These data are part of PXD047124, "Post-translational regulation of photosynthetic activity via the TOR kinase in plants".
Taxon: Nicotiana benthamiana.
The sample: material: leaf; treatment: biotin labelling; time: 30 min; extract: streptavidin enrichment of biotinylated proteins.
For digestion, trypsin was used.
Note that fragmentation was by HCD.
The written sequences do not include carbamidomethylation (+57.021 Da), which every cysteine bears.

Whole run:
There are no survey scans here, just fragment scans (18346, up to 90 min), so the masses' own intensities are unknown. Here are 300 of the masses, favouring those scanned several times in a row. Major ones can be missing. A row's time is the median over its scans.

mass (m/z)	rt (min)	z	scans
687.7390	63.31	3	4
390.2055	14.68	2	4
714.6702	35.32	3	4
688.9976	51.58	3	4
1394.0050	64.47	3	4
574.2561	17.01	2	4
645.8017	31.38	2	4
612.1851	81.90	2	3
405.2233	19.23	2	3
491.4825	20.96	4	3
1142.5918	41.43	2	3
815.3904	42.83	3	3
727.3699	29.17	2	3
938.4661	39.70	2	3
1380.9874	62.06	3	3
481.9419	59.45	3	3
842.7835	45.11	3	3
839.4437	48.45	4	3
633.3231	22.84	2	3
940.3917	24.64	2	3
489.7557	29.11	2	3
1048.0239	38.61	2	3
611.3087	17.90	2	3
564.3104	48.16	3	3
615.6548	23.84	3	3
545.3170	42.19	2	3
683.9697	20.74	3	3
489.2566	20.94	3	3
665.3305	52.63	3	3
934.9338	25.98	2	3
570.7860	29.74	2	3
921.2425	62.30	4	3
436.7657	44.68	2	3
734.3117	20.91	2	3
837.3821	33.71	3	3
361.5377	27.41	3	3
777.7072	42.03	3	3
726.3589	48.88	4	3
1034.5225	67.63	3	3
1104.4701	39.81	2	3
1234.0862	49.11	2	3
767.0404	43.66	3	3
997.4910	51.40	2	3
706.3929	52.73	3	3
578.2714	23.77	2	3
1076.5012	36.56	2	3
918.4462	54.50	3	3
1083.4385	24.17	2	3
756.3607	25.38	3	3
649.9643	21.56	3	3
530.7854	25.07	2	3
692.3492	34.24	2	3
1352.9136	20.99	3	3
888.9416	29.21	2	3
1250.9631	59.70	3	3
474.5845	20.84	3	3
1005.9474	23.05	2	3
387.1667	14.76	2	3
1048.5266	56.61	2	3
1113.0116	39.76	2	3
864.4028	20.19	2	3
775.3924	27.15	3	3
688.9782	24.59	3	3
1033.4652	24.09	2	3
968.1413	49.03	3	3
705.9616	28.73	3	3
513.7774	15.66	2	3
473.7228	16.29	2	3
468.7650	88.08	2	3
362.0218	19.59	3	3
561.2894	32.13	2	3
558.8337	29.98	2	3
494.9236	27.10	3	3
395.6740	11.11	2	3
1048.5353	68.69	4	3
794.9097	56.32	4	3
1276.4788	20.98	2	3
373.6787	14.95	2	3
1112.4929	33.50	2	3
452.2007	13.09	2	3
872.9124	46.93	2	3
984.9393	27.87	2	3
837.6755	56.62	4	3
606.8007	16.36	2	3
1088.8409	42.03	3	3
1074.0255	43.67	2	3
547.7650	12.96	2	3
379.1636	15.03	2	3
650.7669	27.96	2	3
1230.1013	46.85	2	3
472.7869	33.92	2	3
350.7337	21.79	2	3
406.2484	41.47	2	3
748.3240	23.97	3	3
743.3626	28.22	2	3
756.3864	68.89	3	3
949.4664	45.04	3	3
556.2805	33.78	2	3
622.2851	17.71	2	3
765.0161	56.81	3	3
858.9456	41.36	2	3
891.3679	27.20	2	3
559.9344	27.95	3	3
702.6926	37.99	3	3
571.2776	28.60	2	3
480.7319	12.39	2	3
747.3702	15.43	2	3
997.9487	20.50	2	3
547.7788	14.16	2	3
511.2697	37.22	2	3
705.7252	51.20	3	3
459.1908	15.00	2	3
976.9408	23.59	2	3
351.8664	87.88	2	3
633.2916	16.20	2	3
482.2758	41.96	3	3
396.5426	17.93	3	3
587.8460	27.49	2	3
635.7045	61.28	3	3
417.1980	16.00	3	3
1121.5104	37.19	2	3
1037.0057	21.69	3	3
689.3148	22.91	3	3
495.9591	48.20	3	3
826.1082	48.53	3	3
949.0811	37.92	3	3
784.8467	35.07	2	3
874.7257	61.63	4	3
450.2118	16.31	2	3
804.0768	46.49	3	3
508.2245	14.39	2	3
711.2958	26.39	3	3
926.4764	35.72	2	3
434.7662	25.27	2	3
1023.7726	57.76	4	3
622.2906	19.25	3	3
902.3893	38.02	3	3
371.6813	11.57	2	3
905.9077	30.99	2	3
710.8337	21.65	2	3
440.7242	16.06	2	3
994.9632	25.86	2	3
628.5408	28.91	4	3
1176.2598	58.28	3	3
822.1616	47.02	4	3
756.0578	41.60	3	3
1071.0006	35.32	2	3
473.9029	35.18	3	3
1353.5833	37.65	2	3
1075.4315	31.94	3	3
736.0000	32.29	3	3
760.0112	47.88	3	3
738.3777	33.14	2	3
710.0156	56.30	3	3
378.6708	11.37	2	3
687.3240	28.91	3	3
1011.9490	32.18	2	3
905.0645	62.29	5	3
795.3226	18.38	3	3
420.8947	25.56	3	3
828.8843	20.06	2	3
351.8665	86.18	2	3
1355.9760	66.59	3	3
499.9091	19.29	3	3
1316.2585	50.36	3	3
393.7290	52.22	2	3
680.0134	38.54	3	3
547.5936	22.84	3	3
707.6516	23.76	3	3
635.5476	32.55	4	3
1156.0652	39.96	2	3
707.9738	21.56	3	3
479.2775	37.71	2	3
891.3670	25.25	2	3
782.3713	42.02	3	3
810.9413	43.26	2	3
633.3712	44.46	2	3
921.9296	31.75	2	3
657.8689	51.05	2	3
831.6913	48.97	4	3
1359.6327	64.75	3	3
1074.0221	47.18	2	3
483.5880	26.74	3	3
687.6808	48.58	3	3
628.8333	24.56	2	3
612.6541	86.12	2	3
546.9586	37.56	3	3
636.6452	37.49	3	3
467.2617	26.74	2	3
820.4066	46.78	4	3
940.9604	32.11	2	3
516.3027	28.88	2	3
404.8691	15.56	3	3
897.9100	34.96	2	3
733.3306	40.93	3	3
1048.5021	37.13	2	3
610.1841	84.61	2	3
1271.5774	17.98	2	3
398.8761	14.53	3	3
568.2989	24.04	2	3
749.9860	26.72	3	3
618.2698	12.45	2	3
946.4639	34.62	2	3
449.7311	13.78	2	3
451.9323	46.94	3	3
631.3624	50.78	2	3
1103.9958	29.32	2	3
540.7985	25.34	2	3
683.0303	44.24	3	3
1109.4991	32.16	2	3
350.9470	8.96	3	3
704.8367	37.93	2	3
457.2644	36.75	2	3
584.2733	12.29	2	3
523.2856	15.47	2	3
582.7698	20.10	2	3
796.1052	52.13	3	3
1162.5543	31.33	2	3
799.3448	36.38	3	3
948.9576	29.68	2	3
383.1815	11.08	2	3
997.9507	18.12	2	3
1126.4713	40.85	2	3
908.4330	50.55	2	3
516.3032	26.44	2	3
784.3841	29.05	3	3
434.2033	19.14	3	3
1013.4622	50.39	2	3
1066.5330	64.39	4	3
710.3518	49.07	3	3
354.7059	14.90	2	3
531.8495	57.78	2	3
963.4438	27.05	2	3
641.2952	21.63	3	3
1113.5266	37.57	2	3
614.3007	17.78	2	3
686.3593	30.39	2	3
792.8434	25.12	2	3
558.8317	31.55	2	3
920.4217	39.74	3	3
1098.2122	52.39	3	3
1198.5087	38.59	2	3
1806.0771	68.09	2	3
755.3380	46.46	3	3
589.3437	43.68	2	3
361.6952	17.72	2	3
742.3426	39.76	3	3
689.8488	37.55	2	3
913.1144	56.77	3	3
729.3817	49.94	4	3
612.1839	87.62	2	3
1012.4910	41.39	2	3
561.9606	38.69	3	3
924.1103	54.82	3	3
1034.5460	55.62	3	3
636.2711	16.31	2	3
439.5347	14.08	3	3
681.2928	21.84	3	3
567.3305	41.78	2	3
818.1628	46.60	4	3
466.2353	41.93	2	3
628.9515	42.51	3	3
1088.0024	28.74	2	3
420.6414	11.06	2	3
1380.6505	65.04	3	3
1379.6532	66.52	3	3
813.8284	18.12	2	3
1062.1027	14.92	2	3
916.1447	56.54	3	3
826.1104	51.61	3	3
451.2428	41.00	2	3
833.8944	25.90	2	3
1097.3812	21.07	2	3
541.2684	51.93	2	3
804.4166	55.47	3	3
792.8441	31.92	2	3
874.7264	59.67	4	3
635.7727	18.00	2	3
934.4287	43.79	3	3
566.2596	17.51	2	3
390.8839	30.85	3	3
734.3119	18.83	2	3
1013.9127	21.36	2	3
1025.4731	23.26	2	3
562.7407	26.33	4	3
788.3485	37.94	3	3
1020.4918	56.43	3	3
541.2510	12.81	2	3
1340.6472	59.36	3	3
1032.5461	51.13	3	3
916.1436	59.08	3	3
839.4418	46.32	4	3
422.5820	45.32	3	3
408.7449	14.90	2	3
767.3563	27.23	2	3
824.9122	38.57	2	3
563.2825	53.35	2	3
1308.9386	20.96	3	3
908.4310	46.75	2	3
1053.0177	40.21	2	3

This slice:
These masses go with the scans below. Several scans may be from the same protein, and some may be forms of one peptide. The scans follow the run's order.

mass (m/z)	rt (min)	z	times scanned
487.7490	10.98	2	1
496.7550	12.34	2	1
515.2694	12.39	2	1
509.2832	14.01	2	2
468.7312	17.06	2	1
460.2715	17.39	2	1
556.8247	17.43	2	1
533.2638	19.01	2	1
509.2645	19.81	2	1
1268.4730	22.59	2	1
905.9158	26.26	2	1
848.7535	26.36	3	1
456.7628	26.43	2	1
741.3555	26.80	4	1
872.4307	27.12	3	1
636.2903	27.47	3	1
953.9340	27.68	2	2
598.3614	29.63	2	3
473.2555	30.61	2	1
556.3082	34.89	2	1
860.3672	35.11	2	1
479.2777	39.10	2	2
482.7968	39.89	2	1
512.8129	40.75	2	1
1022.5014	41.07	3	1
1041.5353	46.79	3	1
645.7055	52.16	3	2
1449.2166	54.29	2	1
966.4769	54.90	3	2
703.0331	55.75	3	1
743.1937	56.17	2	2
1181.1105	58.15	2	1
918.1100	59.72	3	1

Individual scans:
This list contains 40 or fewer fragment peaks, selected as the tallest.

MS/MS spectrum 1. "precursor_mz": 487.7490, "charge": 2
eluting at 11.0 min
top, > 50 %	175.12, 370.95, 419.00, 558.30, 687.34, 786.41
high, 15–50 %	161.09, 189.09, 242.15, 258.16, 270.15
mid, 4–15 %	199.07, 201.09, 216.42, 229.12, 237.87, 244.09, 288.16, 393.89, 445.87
What it could be:
#1 TSVESQAPR | very strong
What each peak is:
  161.09 a2
  175.12 y1
  189.09 b2
  229.12 internal VE
  270.15 b3-H2O
  288.16 b3
  558.30 y5
  687.34 y6
  786.41 y7

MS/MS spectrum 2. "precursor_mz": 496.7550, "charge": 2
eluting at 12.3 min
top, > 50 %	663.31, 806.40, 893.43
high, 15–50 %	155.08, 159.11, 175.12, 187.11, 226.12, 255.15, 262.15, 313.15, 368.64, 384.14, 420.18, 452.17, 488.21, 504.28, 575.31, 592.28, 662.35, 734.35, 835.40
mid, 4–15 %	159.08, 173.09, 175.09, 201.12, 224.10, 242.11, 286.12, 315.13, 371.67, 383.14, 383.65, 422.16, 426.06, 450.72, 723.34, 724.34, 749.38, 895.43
What it could be:
#1 VSGSSALESR | very strong
What each peak is:
  159.08 internal SA
  159.11 a2
  175.12 y1
  187.11 b2
  226.12 b3-H2O
  262.15 y2
  313.15 b4-H2O
  504.28 y4
  575.31 y5
  662.35 y6
  749.38 y7
  806.40 y8
  893.43 y9

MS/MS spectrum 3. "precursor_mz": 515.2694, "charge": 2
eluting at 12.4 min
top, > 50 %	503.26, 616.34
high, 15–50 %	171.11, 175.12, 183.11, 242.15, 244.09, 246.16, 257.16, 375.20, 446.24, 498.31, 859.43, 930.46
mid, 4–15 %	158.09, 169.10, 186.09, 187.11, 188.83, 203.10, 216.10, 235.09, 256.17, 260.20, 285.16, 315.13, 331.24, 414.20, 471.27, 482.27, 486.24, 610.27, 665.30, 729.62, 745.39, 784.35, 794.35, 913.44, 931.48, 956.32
What it could be:
#1 VANELGAGNGK | very strong
What each peak is:
  158.09 internal AN-CO
  171.11 b2
  186.09 internal AN
  187.11 y2-NH3
  216.10 internal NE-CO
  242.15 internal LGA
  244.09 internal NE
  257.16 a3
  285.16 b3
  315.13 internal ANE
  375.20 y4
  414.20 b4
  446.24 y5
  486.24 y6-NH3
  503.26 y6
  616.34 y7
  745.39 y8
  859.43 y9
  913.44 y10-NH3
  930.46 y10

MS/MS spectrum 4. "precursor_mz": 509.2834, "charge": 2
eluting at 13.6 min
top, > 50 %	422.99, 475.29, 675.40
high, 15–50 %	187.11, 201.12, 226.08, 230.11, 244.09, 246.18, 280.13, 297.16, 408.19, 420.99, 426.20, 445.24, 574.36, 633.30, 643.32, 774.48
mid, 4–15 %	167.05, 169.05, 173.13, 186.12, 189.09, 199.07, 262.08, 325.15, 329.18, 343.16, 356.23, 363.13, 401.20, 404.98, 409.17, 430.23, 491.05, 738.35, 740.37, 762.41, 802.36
What it could be:
#1 ENVTVTQVK | very strong
What each peak is:
  173.13 internal VT-CO
  201.12 internal VT
  226.08 b2-H2O
  230.11 internal TQ
  244.09 b2
  246.18 y2
  325.15 b3-H2O
  329.18 internal VTQ
  343.16 b3
  356.23 y3-H2O
  426.20 b4-H2O
  430.23 internal TVTQ
  475.29 y4
  574.36 y5
  675.40 y6
  774.48 y7

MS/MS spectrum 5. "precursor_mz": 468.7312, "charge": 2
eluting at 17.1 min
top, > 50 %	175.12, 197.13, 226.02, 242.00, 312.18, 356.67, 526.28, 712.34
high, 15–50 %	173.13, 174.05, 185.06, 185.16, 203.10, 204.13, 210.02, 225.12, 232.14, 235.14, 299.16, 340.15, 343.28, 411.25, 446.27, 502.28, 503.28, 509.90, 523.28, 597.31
What it could be:
#1 (pyro)-QLDADVHR | very strong
What each peak is:
  175.12 y1
  197.13 a2
  225.12 b2
  299.16 y5^2+
  312.18 y2
  340.15 b3
  356.67 y6^2+
  411.25 y3
  526.28 y4
  597.31 y5
  712.34 y6

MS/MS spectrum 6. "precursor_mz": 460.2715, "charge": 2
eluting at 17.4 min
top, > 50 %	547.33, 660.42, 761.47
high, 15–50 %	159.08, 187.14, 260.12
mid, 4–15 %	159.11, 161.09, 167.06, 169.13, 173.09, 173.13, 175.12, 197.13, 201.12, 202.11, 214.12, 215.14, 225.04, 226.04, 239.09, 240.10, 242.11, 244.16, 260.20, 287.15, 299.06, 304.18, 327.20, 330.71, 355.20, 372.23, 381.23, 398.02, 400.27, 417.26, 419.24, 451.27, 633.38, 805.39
What it could be:
#1 SATLFRPK | very strong
What each peak is:
  159.08 b2
  173.09 internal AT
  187.14 internal TL-CO
  197.13 internal TL-H2O
  215.14 internal TL
  242.11 b3-H2O
  244.16 y2
  260.12 b3
  304.18 internal FR
  330.71 y5^2+
  355.20 b4-H2O
  372.23 y6-H2O^2+
  381.23 y6^2+
  400.27 y3
  417.26 internal LFR
  451.27 prec-H2O^2+
  547.33 y4
  660.42 y5
  761.47 y6

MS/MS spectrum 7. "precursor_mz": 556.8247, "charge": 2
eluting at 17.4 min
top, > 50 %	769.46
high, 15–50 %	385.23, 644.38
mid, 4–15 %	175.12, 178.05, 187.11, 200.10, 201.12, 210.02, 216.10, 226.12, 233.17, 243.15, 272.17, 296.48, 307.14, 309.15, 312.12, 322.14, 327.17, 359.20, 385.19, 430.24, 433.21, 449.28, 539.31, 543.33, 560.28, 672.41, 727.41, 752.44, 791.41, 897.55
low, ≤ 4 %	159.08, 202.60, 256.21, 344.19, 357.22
What it could be:
#1 TNKPPLSLSR | strong
What each peak is:
  175.12 y1
  201.12 internal LS
  216.10 b2
  243.15 internal NK
  327.17 b3-NH3
  344.19 b3
  385.23 y7^2+
  449.28 y8^2+
  672.41 y6
  752.44 y7-NH3
  769.46 y7
  897.55 y8

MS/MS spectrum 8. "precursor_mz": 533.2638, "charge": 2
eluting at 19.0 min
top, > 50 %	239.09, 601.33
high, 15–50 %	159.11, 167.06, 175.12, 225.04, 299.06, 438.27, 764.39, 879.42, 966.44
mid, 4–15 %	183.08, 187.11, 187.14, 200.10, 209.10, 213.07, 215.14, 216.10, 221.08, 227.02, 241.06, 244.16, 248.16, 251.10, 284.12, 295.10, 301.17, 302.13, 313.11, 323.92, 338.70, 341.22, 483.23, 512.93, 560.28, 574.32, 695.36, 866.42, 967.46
What it could be:
#1 VSDYPTLDR | very strong
What each peak is:
  159.11 a2
  175.12 y1
  187.11 b2
  284.12 b3-H2O
  301.17 y5^2+
  302.13 b3
  601.33 y5
  764.39 y6
  879.42 y7
  966.44 y8

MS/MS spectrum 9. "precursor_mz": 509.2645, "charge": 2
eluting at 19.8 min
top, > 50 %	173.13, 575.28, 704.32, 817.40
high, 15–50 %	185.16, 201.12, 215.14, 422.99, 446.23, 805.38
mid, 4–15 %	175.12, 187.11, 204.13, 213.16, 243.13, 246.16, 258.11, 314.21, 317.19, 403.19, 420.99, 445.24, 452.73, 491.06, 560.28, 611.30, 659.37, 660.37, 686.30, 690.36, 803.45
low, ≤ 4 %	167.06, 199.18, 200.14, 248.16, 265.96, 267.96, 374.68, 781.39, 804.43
What it could be:
#1 SLLEEEAAR | very strong
What each peak is:
  173.13 a2
  175.12 y1
  201.12 b2
  215.14 internal LE-CO
  243.13 internal LE
  246.16 y2
  314.21 b3
  317.19 y3
  446.23 y4
  575.28 y5
  686.30 y6-H2O
  704.32 y6
  817.40 y7

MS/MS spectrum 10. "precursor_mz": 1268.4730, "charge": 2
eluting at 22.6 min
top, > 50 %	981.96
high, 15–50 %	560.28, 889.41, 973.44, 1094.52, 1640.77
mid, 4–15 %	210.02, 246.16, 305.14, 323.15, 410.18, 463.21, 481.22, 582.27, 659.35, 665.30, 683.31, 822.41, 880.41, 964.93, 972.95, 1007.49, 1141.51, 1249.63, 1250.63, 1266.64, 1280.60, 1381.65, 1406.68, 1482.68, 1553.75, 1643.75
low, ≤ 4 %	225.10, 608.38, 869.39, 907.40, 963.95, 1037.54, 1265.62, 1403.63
What it could be: unassigned

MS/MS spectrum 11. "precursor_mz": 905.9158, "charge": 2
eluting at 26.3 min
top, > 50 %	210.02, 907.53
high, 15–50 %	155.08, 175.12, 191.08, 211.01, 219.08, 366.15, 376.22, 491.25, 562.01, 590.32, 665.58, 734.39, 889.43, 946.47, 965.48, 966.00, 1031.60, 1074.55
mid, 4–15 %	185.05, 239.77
What it could be:
#1 M(ox)AFDQQQQDLVDAASK | strong
What each peak is:
  155.08 b2-CH4SO
  191.08 a2
  219.08 b2
  366.15 b3
  376.22 y4
  491.25 y5
  590.32 y6
  946.47 y9
  1074.55 y10

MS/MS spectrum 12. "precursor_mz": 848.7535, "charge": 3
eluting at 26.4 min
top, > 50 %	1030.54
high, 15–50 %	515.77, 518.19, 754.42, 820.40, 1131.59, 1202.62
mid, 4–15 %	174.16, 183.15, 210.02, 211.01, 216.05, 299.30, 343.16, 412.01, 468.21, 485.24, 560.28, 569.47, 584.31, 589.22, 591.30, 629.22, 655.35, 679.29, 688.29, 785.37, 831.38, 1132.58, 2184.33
What it could be:
#1 QLNEVAVGGSSNDAATPITQSEEVK | strong
What each peak is:
  343.16 internal NEV
  468.21 b4-NH3
  485.24 b4
  515.77 y9^2+
  584.31 b5
  591.30 y5
  655.35 b6
  754.42 b7
  820.40 y7
  1030.54 y9
  1131.59 y10
  1202.62 y11

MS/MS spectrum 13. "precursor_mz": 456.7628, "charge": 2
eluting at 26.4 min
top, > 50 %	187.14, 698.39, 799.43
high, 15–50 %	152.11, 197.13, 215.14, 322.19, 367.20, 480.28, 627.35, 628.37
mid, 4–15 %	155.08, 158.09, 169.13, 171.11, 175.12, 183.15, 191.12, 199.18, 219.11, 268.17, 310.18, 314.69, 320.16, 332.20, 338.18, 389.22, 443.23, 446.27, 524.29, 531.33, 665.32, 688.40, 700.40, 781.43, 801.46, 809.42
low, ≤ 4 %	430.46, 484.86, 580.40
What it could be:
#1 LTAFLGYK | very strong
What each peak is:
  171.11 internal LG
  187.14 a2
  191.12 internal AF-CO
  197.13 b2-H2O
  215.14 b2
  219.11 internal AF
  268.17 b3-H2O
  310.18 y2
  320.16 internal TAF
  332.20 internal AFL
  367.20 y3
  389.22 internal AFLG
  480.28 y4
  627.35 y5
  698.39 y6
  781.43 y7-H2O
  799.43 y7

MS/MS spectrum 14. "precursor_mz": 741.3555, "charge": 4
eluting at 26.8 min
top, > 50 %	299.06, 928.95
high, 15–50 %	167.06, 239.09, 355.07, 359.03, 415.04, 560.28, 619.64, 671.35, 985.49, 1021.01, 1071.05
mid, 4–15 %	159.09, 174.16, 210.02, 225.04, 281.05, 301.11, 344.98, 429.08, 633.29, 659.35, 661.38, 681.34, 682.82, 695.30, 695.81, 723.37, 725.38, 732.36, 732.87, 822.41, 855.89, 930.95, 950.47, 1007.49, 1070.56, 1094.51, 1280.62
What it could be:
#1 GGSTGYDNAVALPAGGRGDEEELEKENVK | weak
What each peak is:
  301.11 internal DNA
  619.64 y17^3+
  928.95 y17^2+
  985.49 y18^2+
  1021.01 y19^2+

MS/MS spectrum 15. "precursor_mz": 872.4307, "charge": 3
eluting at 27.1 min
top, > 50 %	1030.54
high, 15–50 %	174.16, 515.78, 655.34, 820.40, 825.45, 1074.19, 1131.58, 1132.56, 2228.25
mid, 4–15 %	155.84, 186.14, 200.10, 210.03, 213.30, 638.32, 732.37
Against scan 12, the neutral mass is about 71.03 Da heavier. Recurring here: that scan's y7, y9, y9^2+ and y10. Moved by the same mass: that scan's b5 to 655.34 (b6 here), b7 to 825.45 (b8 here).
What it could be:
#1 AQLNEVAVGGSSNDAATPITQSEEVK | weak
What each peak is:
  200.10 b2
  515.78 y9^2+
  638.32 b6-NH3
  655.34 b6
  820.40 y7
  825.45 b8
  1030.54 y9
  1131.58 y10

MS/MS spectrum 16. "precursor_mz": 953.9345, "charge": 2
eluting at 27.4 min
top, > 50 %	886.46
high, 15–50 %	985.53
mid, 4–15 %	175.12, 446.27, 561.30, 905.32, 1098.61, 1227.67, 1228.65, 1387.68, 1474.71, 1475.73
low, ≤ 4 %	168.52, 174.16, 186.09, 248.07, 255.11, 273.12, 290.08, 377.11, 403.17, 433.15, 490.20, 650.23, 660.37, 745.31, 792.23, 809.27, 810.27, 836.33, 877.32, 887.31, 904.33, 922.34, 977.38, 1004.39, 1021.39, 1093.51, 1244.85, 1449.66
What it could be:
#1 ANSCSCELVPEVDTAVR | very strong
What each peak is:
  175.12 y1
  186.09 b2
  248.07 internal SC
  255.11 b3-H2O
  273.12 b3
  290.08 internal CE
  377.11 internal SCE
  403.17 internal CEL
  433.15 b4
  446.27 y4
  490.20 internal SCEL
  561.30 y5
  660.37 y6
  792.23 b7-NH3
  886.46 y8
  904.33 b8-H2O
  905.32 b8-NH3
  922.34 b8
  985.53 y9
  1004.39 b9-NH3
  1021.39 b9
  1098.61 y10
  1227.67 y11
  1387.68 y12
  1474.71 y13

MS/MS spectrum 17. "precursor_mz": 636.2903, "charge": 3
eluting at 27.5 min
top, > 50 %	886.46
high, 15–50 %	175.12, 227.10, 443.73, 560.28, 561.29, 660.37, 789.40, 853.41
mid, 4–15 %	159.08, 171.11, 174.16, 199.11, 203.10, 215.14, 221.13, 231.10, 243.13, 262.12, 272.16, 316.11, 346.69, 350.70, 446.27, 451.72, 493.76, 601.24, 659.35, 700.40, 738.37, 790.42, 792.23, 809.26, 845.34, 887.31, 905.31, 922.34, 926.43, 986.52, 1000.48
Same neutral mass as scan 16, at another charge and at about the same time. Recurring here: scan 16's b8, y1, y4, y5, y6 and y8.
What it could be:
#1 ANSCSCELVPEVDTAVR | very strong
What each peak is:
  171.11 internal AV
  175.12 y1
  199.11 internal PE-CO
  215.14 internal EL-CO
  227.10 internal PE
  243.13 internal EL
  272.16 internal TAV
  443.73 y8^2+
  446.27 y4
  561.29 y5
  660.37 y6
  789.40 y7
  792.23 b7-NH3
  809.26 b7
  886.46 y8
  905.31 b8-NH3
  922.34 b8

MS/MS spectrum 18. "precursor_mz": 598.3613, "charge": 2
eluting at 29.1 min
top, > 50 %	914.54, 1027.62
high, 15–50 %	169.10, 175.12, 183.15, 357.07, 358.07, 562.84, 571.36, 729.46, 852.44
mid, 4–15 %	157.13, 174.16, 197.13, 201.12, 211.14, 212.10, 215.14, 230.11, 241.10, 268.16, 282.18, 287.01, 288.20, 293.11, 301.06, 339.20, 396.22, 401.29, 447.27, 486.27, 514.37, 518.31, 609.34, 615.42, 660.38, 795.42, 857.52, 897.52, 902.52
What it could be:
#1 APLGQNTLLLR | weak
#2 APLGQNTILLR | weak
These differ only by I and L, which have the same mass.
What each peak is (best match):
  169.10 b2
  175.12 y1
  183.15 internal PL-CO
  197.13 internal TL-H2O
  211.14 internal PL
  215.14 internal TL
  268.16 internal PLG
  282.18 b3
  288.20 y2
  339.20 b4
  396.22 internal PLGQ
  401.29 y3
  514.37 y4
  562.84 y10^2+
  615.42 y5
  729.46 y6
  857.52 y7
  897.52 y8-NH3
  914.54 y8
  1027.62 y9

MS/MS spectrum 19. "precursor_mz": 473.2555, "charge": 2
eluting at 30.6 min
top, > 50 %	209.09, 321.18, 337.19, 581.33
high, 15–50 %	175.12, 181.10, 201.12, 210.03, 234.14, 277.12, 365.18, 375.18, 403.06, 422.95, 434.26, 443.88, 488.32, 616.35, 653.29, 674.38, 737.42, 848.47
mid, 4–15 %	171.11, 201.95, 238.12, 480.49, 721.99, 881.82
What it could be:
#1 (pyro)-QPGVFLSSK | very strong
What each peak is:
  181.10 a2
  201.12 internal LS
  209.09 b2
  234.14 y2
  238.12 a3
  321.18 y3
  337.19 a4
  365.18 b4
  434.26 y4
  581.33 y5
  737.42 y7

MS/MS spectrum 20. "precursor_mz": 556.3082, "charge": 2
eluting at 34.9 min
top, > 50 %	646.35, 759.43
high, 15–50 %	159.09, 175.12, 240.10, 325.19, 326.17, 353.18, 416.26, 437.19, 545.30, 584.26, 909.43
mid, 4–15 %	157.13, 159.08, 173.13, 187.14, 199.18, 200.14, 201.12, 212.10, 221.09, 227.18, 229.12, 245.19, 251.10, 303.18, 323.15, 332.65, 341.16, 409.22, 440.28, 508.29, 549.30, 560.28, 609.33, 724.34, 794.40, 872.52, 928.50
What it could be:
#1 (pyro)-QQILTELQR | very strong
What each peak is:
  175.12 y1
  199.18 internal IL-CO
  212.10 a2
  227.18 internal IL
  240.10 b2
  303.18 y2
  325.19 a3
  353.18 b3
  416.26 y3
  545.30 y4
  549.30 b5-H2O
  646.35 y5
  759.43 y6
  872.52 y7

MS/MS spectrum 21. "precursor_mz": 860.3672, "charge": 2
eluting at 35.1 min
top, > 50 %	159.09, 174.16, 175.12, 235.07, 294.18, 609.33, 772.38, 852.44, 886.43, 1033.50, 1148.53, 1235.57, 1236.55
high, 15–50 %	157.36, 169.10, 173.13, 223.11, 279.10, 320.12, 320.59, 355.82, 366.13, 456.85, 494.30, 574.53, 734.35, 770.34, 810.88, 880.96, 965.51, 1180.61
What it could be:
#1 YSSM(ox)SDFNYDSIFK | very strong
What each peak is:
  223.11 a2
  235.07 internal SM(ox)
  279.10 internal YD
  294.18 y2
  320.12 b3-H2O
  366.13 internal YDS
  494.30 y4
  609.33 y5
  772.38 y6
  886.43 y7
  1033.50 y8
  1148.53 y9
  1235.57 y10

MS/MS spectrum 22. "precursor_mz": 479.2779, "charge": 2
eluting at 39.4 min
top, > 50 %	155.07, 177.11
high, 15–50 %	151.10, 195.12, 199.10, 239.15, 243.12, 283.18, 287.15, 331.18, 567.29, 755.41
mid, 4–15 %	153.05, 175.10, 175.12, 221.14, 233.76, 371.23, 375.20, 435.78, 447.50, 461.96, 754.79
What it could be: no confident match

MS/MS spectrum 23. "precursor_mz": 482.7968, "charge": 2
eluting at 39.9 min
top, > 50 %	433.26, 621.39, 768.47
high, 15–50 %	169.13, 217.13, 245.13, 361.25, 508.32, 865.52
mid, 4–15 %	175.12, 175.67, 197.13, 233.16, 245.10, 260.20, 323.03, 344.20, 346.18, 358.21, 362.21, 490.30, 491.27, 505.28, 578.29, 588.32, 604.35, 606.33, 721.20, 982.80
What it could be:
#1 VPFLFTIK | very strong
What each peak is:
  169.13 a2
  197.13 b2
  217.13 internal PF-CO
  245.13 internal PF
  260.20 y2
  344.20 b3
  358.21 internal PFL
  361.25 y3
  362.21 internal LFT
  433.26 y7^2+
  490.30 y4-H2O
  505.28 internal PFLF
  508.32 y4
  604.35 b5
  606.33 internal PFLFT
  621.39 y5
  768.47 y6
  865.52 y7

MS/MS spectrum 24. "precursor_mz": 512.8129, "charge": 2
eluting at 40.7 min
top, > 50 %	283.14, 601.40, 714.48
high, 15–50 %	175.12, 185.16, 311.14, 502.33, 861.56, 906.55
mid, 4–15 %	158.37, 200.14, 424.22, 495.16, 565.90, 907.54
What it could be:
#1 YFLVLTLR | very strong
What each peak is:
  175.12 y1
  283.14 a2
  311.14 b2
  424.22 b3
  502.33 y4
  601.40 y5
  714.48 y6
  861.56 y7

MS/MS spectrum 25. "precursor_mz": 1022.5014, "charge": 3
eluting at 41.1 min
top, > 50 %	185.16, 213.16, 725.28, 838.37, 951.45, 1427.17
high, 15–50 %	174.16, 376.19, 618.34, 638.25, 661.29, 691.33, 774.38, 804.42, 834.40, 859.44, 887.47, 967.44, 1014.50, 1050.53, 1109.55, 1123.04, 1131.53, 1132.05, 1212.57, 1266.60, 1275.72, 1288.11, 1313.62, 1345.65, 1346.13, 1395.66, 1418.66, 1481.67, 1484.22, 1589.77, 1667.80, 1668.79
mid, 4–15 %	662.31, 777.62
What it could be:
#1 VLYDAEISQIHQSVTDTN(deam)VILSM(ox)DNSR | weak
#2 VLYDAEISQIHQ(deam)SVTDTNVILSM(ox)DNSR | very weak
The doubt is over which residue is modified.
What each peak is (best match):
  185.16 a2
  213.16 b2
  376.19 y3
  638.25 y5
  661.29 y6-CH4SO
  691.33 b6
  725.28 y6
  804.42 b7
  838.37 y7
  951.45 y8
  967.44 y17^2+
  1050.53 y9
  1123.04 y20-NH3^2+
  1131.53 y20^2+
  1266.60 y11
  1288.11 b23^2+
  1345.65 b24^2+
  1418.66 y25-NH3^2+
  1427.17 y25^2+
  1667.80 b15-NH3
  1668.79 y15

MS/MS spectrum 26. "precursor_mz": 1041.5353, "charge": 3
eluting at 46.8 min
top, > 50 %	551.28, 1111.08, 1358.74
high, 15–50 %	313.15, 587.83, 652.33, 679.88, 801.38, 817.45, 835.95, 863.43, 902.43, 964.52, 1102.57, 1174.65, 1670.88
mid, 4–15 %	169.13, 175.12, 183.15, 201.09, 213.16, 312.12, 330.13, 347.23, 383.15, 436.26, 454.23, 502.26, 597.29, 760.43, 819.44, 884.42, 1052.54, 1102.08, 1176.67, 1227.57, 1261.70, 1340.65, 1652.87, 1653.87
What it could be:
#1 EAEAPVGFTPPQLDPNTPSPIFGGSTGGLLR | strong
What each peak is:
  175.12 y1
  201.09 b2
  312.12 b3-H2O
  313.15 internal PNT
  330.13 b3
  383.15 b4-H2O
  436.26 internal PPQL
  454.23 internal PQLD
  502.26 internal PVGFT
  551.28 internal PPQLD
  587.83 y12^2+
  597.29 b6
  679.88 y14^2+
  760.43 y8
  801.38 b8
  817.45 y9
  835.95 y17^2+
  884.42 b9-H2O
  902.43 b9
  964.52 y10
  1102.08 y22-H2O^2+
  1102.57 y22-NH3^2+
  1111.08 y22^2+
  1174.65 y12
  1261.70 y13
  1358.74 y14
  1652.87 y17-H2O
  1653.87 y17-NH3
  1670.88 y17

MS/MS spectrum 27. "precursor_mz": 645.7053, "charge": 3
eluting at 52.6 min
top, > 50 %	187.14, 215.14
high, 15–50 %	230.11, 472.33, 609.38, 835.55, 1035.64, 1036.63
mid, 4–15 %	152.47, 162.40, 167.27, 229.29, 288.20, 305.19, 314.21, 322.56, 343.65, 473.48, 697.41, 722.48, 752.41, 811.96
What it could be: unknown

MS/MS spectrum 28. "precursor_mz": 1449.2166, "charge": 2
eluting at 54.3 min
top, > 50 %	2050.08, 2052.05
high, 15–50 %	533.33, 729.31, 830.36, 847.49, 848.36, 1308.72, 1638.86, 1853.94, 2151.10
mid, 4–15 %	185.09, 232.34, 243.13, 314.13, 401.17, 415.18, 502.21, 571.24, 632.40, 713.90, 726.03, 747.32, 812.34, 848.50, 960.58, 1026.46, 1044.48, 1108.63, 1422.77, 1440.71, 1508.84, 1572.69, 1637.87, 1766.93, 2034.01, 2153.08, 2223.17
What it could be:
#1 SPSETSSATPVSEESISNFISQVSSLVK | very strong
What each peak is:
  185.09 b2
  314.13 internal PSE
  401.17 b4
  415.18 internal PSET
  502.21 b5
  533.33 y5
  571.24 b6-H2O
  632.40 y6
  729.31 b8-H2O
  747.32 b8
  830.36 b9-H2O
  847.49 y8
  848.36 b9
  960.58 y9
  1026.46 b11-H2O
  1044.48 b11
  1308.72 y12
  1440.71 prec-NH3^2+
  1508.84 y14
  1637.87 y15
  1638.86 y15 iso1
  1766.93 y16
  1853.94 y17
  2050.08 y19
  2151.10 y20

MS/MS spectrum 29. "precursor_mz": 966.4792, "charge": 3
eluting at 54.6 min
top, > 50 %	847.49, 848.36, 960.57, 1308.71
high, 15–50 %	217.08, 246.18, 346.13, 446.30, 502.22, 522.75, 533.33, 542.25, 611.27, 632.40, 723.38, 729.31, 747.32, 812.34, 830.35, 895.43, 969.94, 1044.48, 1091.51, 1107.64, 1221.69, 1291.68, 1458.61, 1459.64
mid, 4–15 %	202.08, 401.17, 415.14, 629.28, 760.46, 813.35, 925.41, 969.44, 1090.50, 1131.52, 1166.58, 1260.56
The same neutral mass as scan 28, at another charge and at about the same time. The peaks in common include that scan's b8, b9, b11, y5, y6, y8, y9 and y12.
What it could be:
#1 SPSETSSATPVSEESISNFISQVSSLVK | very strong
What each peak is:
  202.08 internal SN
  217.08 internal SE
  246.18 y2
  346.13 internal SEE
  401.17 b4
  446.30 y4
  502.22 b5
  533.33 y5
  542.25 internal PVSEE
  629.28 internal PVSEES
  632.40 y6
  729.31 b8-H2O
  747.32 b8
  760.46 y7
  830.35 b9-H2O
  847.49 y8
  848.36 b9
  960.57 y9
  1044.48 b11
  1107.64 y10
  1131.52 b12
  1221.69 y11
  1260.56 b13
  1291.68 y12-NH3
  1308.71 y12
  1458.61 b15-H2O

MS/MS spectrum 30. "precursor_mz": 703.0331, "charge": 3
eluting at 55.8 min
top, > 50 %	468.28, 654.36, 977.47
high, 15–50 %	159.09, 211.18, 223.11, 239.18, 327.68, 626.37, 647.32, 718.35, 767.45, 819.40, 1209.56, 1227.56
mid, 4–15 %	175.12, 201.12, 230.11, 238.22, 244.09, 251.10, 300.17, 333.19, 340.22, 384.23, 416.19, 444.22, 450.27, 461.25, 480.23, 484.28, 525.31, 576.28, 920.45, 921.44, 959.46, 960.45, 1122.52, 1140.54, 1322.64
What it could be: unknown

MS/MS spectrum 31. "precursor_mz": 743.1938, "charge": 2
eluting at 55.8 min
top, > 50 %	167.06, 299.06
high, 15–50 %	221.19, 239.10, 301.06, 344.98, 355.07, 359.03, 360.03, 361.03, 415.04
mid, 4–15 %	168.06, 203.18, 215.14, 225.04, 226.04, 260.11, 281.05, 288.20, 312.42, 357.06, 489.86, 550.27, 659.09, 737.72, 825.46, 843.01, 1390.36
What it could be: unknown

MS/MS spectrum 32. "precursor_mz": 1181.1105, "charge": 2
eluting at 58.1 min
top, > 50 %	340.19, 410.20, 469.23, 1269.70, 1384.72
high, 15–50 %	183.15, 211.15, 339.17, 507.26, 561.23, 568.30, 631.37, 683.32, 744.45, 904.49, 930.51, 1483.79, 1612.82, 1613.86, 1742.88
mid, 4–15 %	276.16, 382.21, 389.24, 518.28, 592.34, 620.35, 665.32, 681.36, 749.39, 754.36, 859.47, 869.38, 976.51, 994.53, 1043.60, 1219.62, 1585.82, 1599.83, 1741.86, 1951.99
What it could be:
#1 (pyro)-QLNAPLEEVDPEIADIIELEK | very strong
What each peak is:
  183.15 internal PL-CO
  211.15 internal PL
  276.16 y2
  339.17 b3
  340.19 internal PLE
  382.21 a4
  389.24 y3
  410.20 b4
  469.23 internal PLEE
  507.26 b5
  518.28 y4
  568.30 internal PLEEV
  592.34 a6
  620.35 b6
  631.37 y5
  683.32 internal PLEEVD
  744.45 y6
  749.39 b7
  859.47 y7
  930.51 y8
  976.51 y17^2+
  1043.60 y9
  1269.70 y11
  1384.72 y12
  1483.79 y13
  1612.82 y14
  1741.86 y15
  1742.88 y15 iso1
  1951.99 y17

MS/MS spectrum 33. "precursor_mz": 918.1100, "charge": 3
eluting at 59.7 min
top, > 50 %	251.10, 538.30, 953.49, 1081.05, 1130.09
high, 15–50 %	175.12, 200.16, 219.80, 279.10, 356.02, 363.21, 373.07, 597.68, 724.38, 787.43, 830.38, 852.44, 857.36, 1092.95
What it could be:
#1 DYTDPPPAPLVDFEELTQWSLYR | strong
What each peak is:
  175.12 y1
  251.10 a2
  279.10 b2
  538.30 y4
  724.38 y5
  852.44 y6
  857.36 b8
  953.49 y7
  1081.05 y18^2+

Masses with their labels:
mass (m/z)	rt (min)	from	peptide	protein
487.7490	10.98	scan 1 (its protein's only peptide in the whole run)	TSVESQAPR	Actin cytoskeleton-regulatory complex protein PAN1-like isoform X1 (A0A1U7VDD8) (rests on one peptide)
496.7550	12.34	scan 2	VSGSSALESR	Protein SHORT ROOT IN SALT MEDIUM 1 (A0AC58SDE6)
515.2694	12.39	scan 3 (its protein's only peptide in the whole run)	VANELGAGNGK	Protein DETOXIFICATION 27-like isoform X1 (A0AC58SI01) (rests on one peptide)
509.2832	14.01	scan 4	ENVTVTQVK	Coatomer subunit delta (A0A1U7WQT8)
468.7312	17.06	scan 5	(pyro)-QLDADVHR	60S ribosomal protein L5 (A0A1U7VZU9)
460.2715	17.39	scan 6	SATLFRPK	Serine hydroxymethyltransferase (A0A1U7YG19)
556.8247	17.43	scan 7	TNKPPLSLSR	60S ribosomal protein L18-2-like (A0A1U7W267)
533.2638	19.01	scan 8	VSDYPTLDR	Protein SHORT ROOT IN SALT MEDIUM 1 (A0AC58SDE6)
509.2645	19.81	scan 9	SLLEEEAAR	cat1
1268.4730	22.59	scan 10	unlabelled	-
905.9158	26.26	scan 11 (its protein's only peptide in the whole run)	M(ox)AFDQQQQDLVDAASK	Uncharacterized protein LOC104232558 isoform X1 (A0A1U7X336) (rests on one peptide)
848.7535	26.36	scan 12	QLNEVAVGGSSNDAATPITQSEEVK	Biotin carboxyl carrier protein of acetyl-CoA carboxylase (A0A1U7UYW6)
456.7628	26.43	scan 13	LTAFLGYK	60S ribosomal protein L3 (A0A1U7XIX1)
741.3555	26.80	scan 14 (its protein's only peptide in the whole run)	GGSTGYDNAVALPAGGRGDEEELEKENVK (uncertain)	psbO4, if the peptide is right (rests on one peptide)
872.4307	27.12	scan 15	AQLNEVAVGGSSNDAATPITQSEEVK (uncertain)	Biotin carboxyl carrier protein of acetyl-CoA carboxylase (A0A1U7UYW6), if the peptide is right
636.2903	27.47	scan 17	ANSCSCELVPEVDTAVR	Target of rapamycin complex subunit LST8 (A0A1U7VYJ0)
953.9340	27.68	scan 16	ANSCSCELVPEVDTAVR	Target of rapamycin complex subunit LST8 (A0A1U7VYJ0)
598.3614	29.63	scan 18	APLGQNTLLLR (I or L uncertain)	60S ribosomal protein L18-2-like (A0A1U7W267)
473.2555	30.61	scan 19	(pyro)-QPGVFLSSK	40S ribosomal protein S11 (A0A1U7VEL4)
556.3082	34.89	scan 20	(pyro)-QQILTELQR	Uncharacterized protein LOC104239698 isoform X1 (A0A1U7Y0E6)
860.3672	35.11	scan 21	YSSM(ox)SDFNYDSIFK	Auxilin-related protein 2-like (A0A1U7YPC3)
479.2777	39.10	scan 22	probably a PEG-type polymer or detergent, in a series 44.026 Da apart in neutral mass	-
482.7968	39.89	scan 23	VPFLFTIK	PSBO
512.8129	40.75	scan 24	YFLVLTLR	rps8
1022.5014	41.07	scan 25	VLYDAEISQIHQSVTDTN(deam)VILSM(ox)DNSR (site uncertain)	KRT2 of Homo sapiens (or a close relative), a contaminant
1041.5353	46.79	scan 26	EAEAPVGFTPPQLDPNTPSPIFGGSTGGLLR	psaD
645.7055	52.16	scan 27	unlabelled	-
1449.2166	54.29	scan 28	SPSETSSATPVSEESISNFISQVSSLVK	Biotin carboxyl carrier protein of acetyl-CoA carboxylase (A0A1U7UYW6)
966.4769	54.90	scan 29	SPSETSSATPVSEESISNFISQVSSLVK	Biotin carboxyl carrier protein of acetyl-CoA carboxylase (A0A1U7UYW6)
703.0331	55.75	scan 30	unlabelled	-
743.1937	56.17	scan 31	unlabelled	-
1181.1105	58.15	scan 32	(pyro)-QLNAPLEEVDPEIADIIELEK	Serine hydroxymethyltransferase (A0A1U7YG19)
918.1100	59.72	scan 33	DYTDPPPAPLVDFEELTQWSLYR	Aquaporin PIP2-4 (A0A1U7WNQ1)

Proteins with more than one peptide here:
- Scans 2 and 8: 2 peptides of Protein SHORT ROOT IN SALT MEDIUM 1 (LOC107802770, A0AC58SDE6, Nicotiana tabacum). These scans cover residues 99-108 and 159-167 of its 1380 residues.
- Scans 6 and 32: 2 peptides of Serine hydroxymethyltransferase (LOC104246713, A0A1U7YG19, Nicotiana sylvestris). These scans cover residues 51-71 and 219-226 of its 518 residues.
- Scans 7 and 18: 2 peptides of 60S ribosomal protein L18-2-like (LOC104223056, A0A1U7W267, Nicotiana sylvestris). These scans cover residues 57-66 and 129-139 of its 187 residues.
- Scans 12, 28 and 29: 2 peptides of Biotin carboxyl carrier protein of acetyl-CoA carboxylase (LOC104211915, A0A1U7UYW6, Nicotiana sylvestris). These scans cover residues 74-126 of its 289 residues. Scan 15 may belong here too.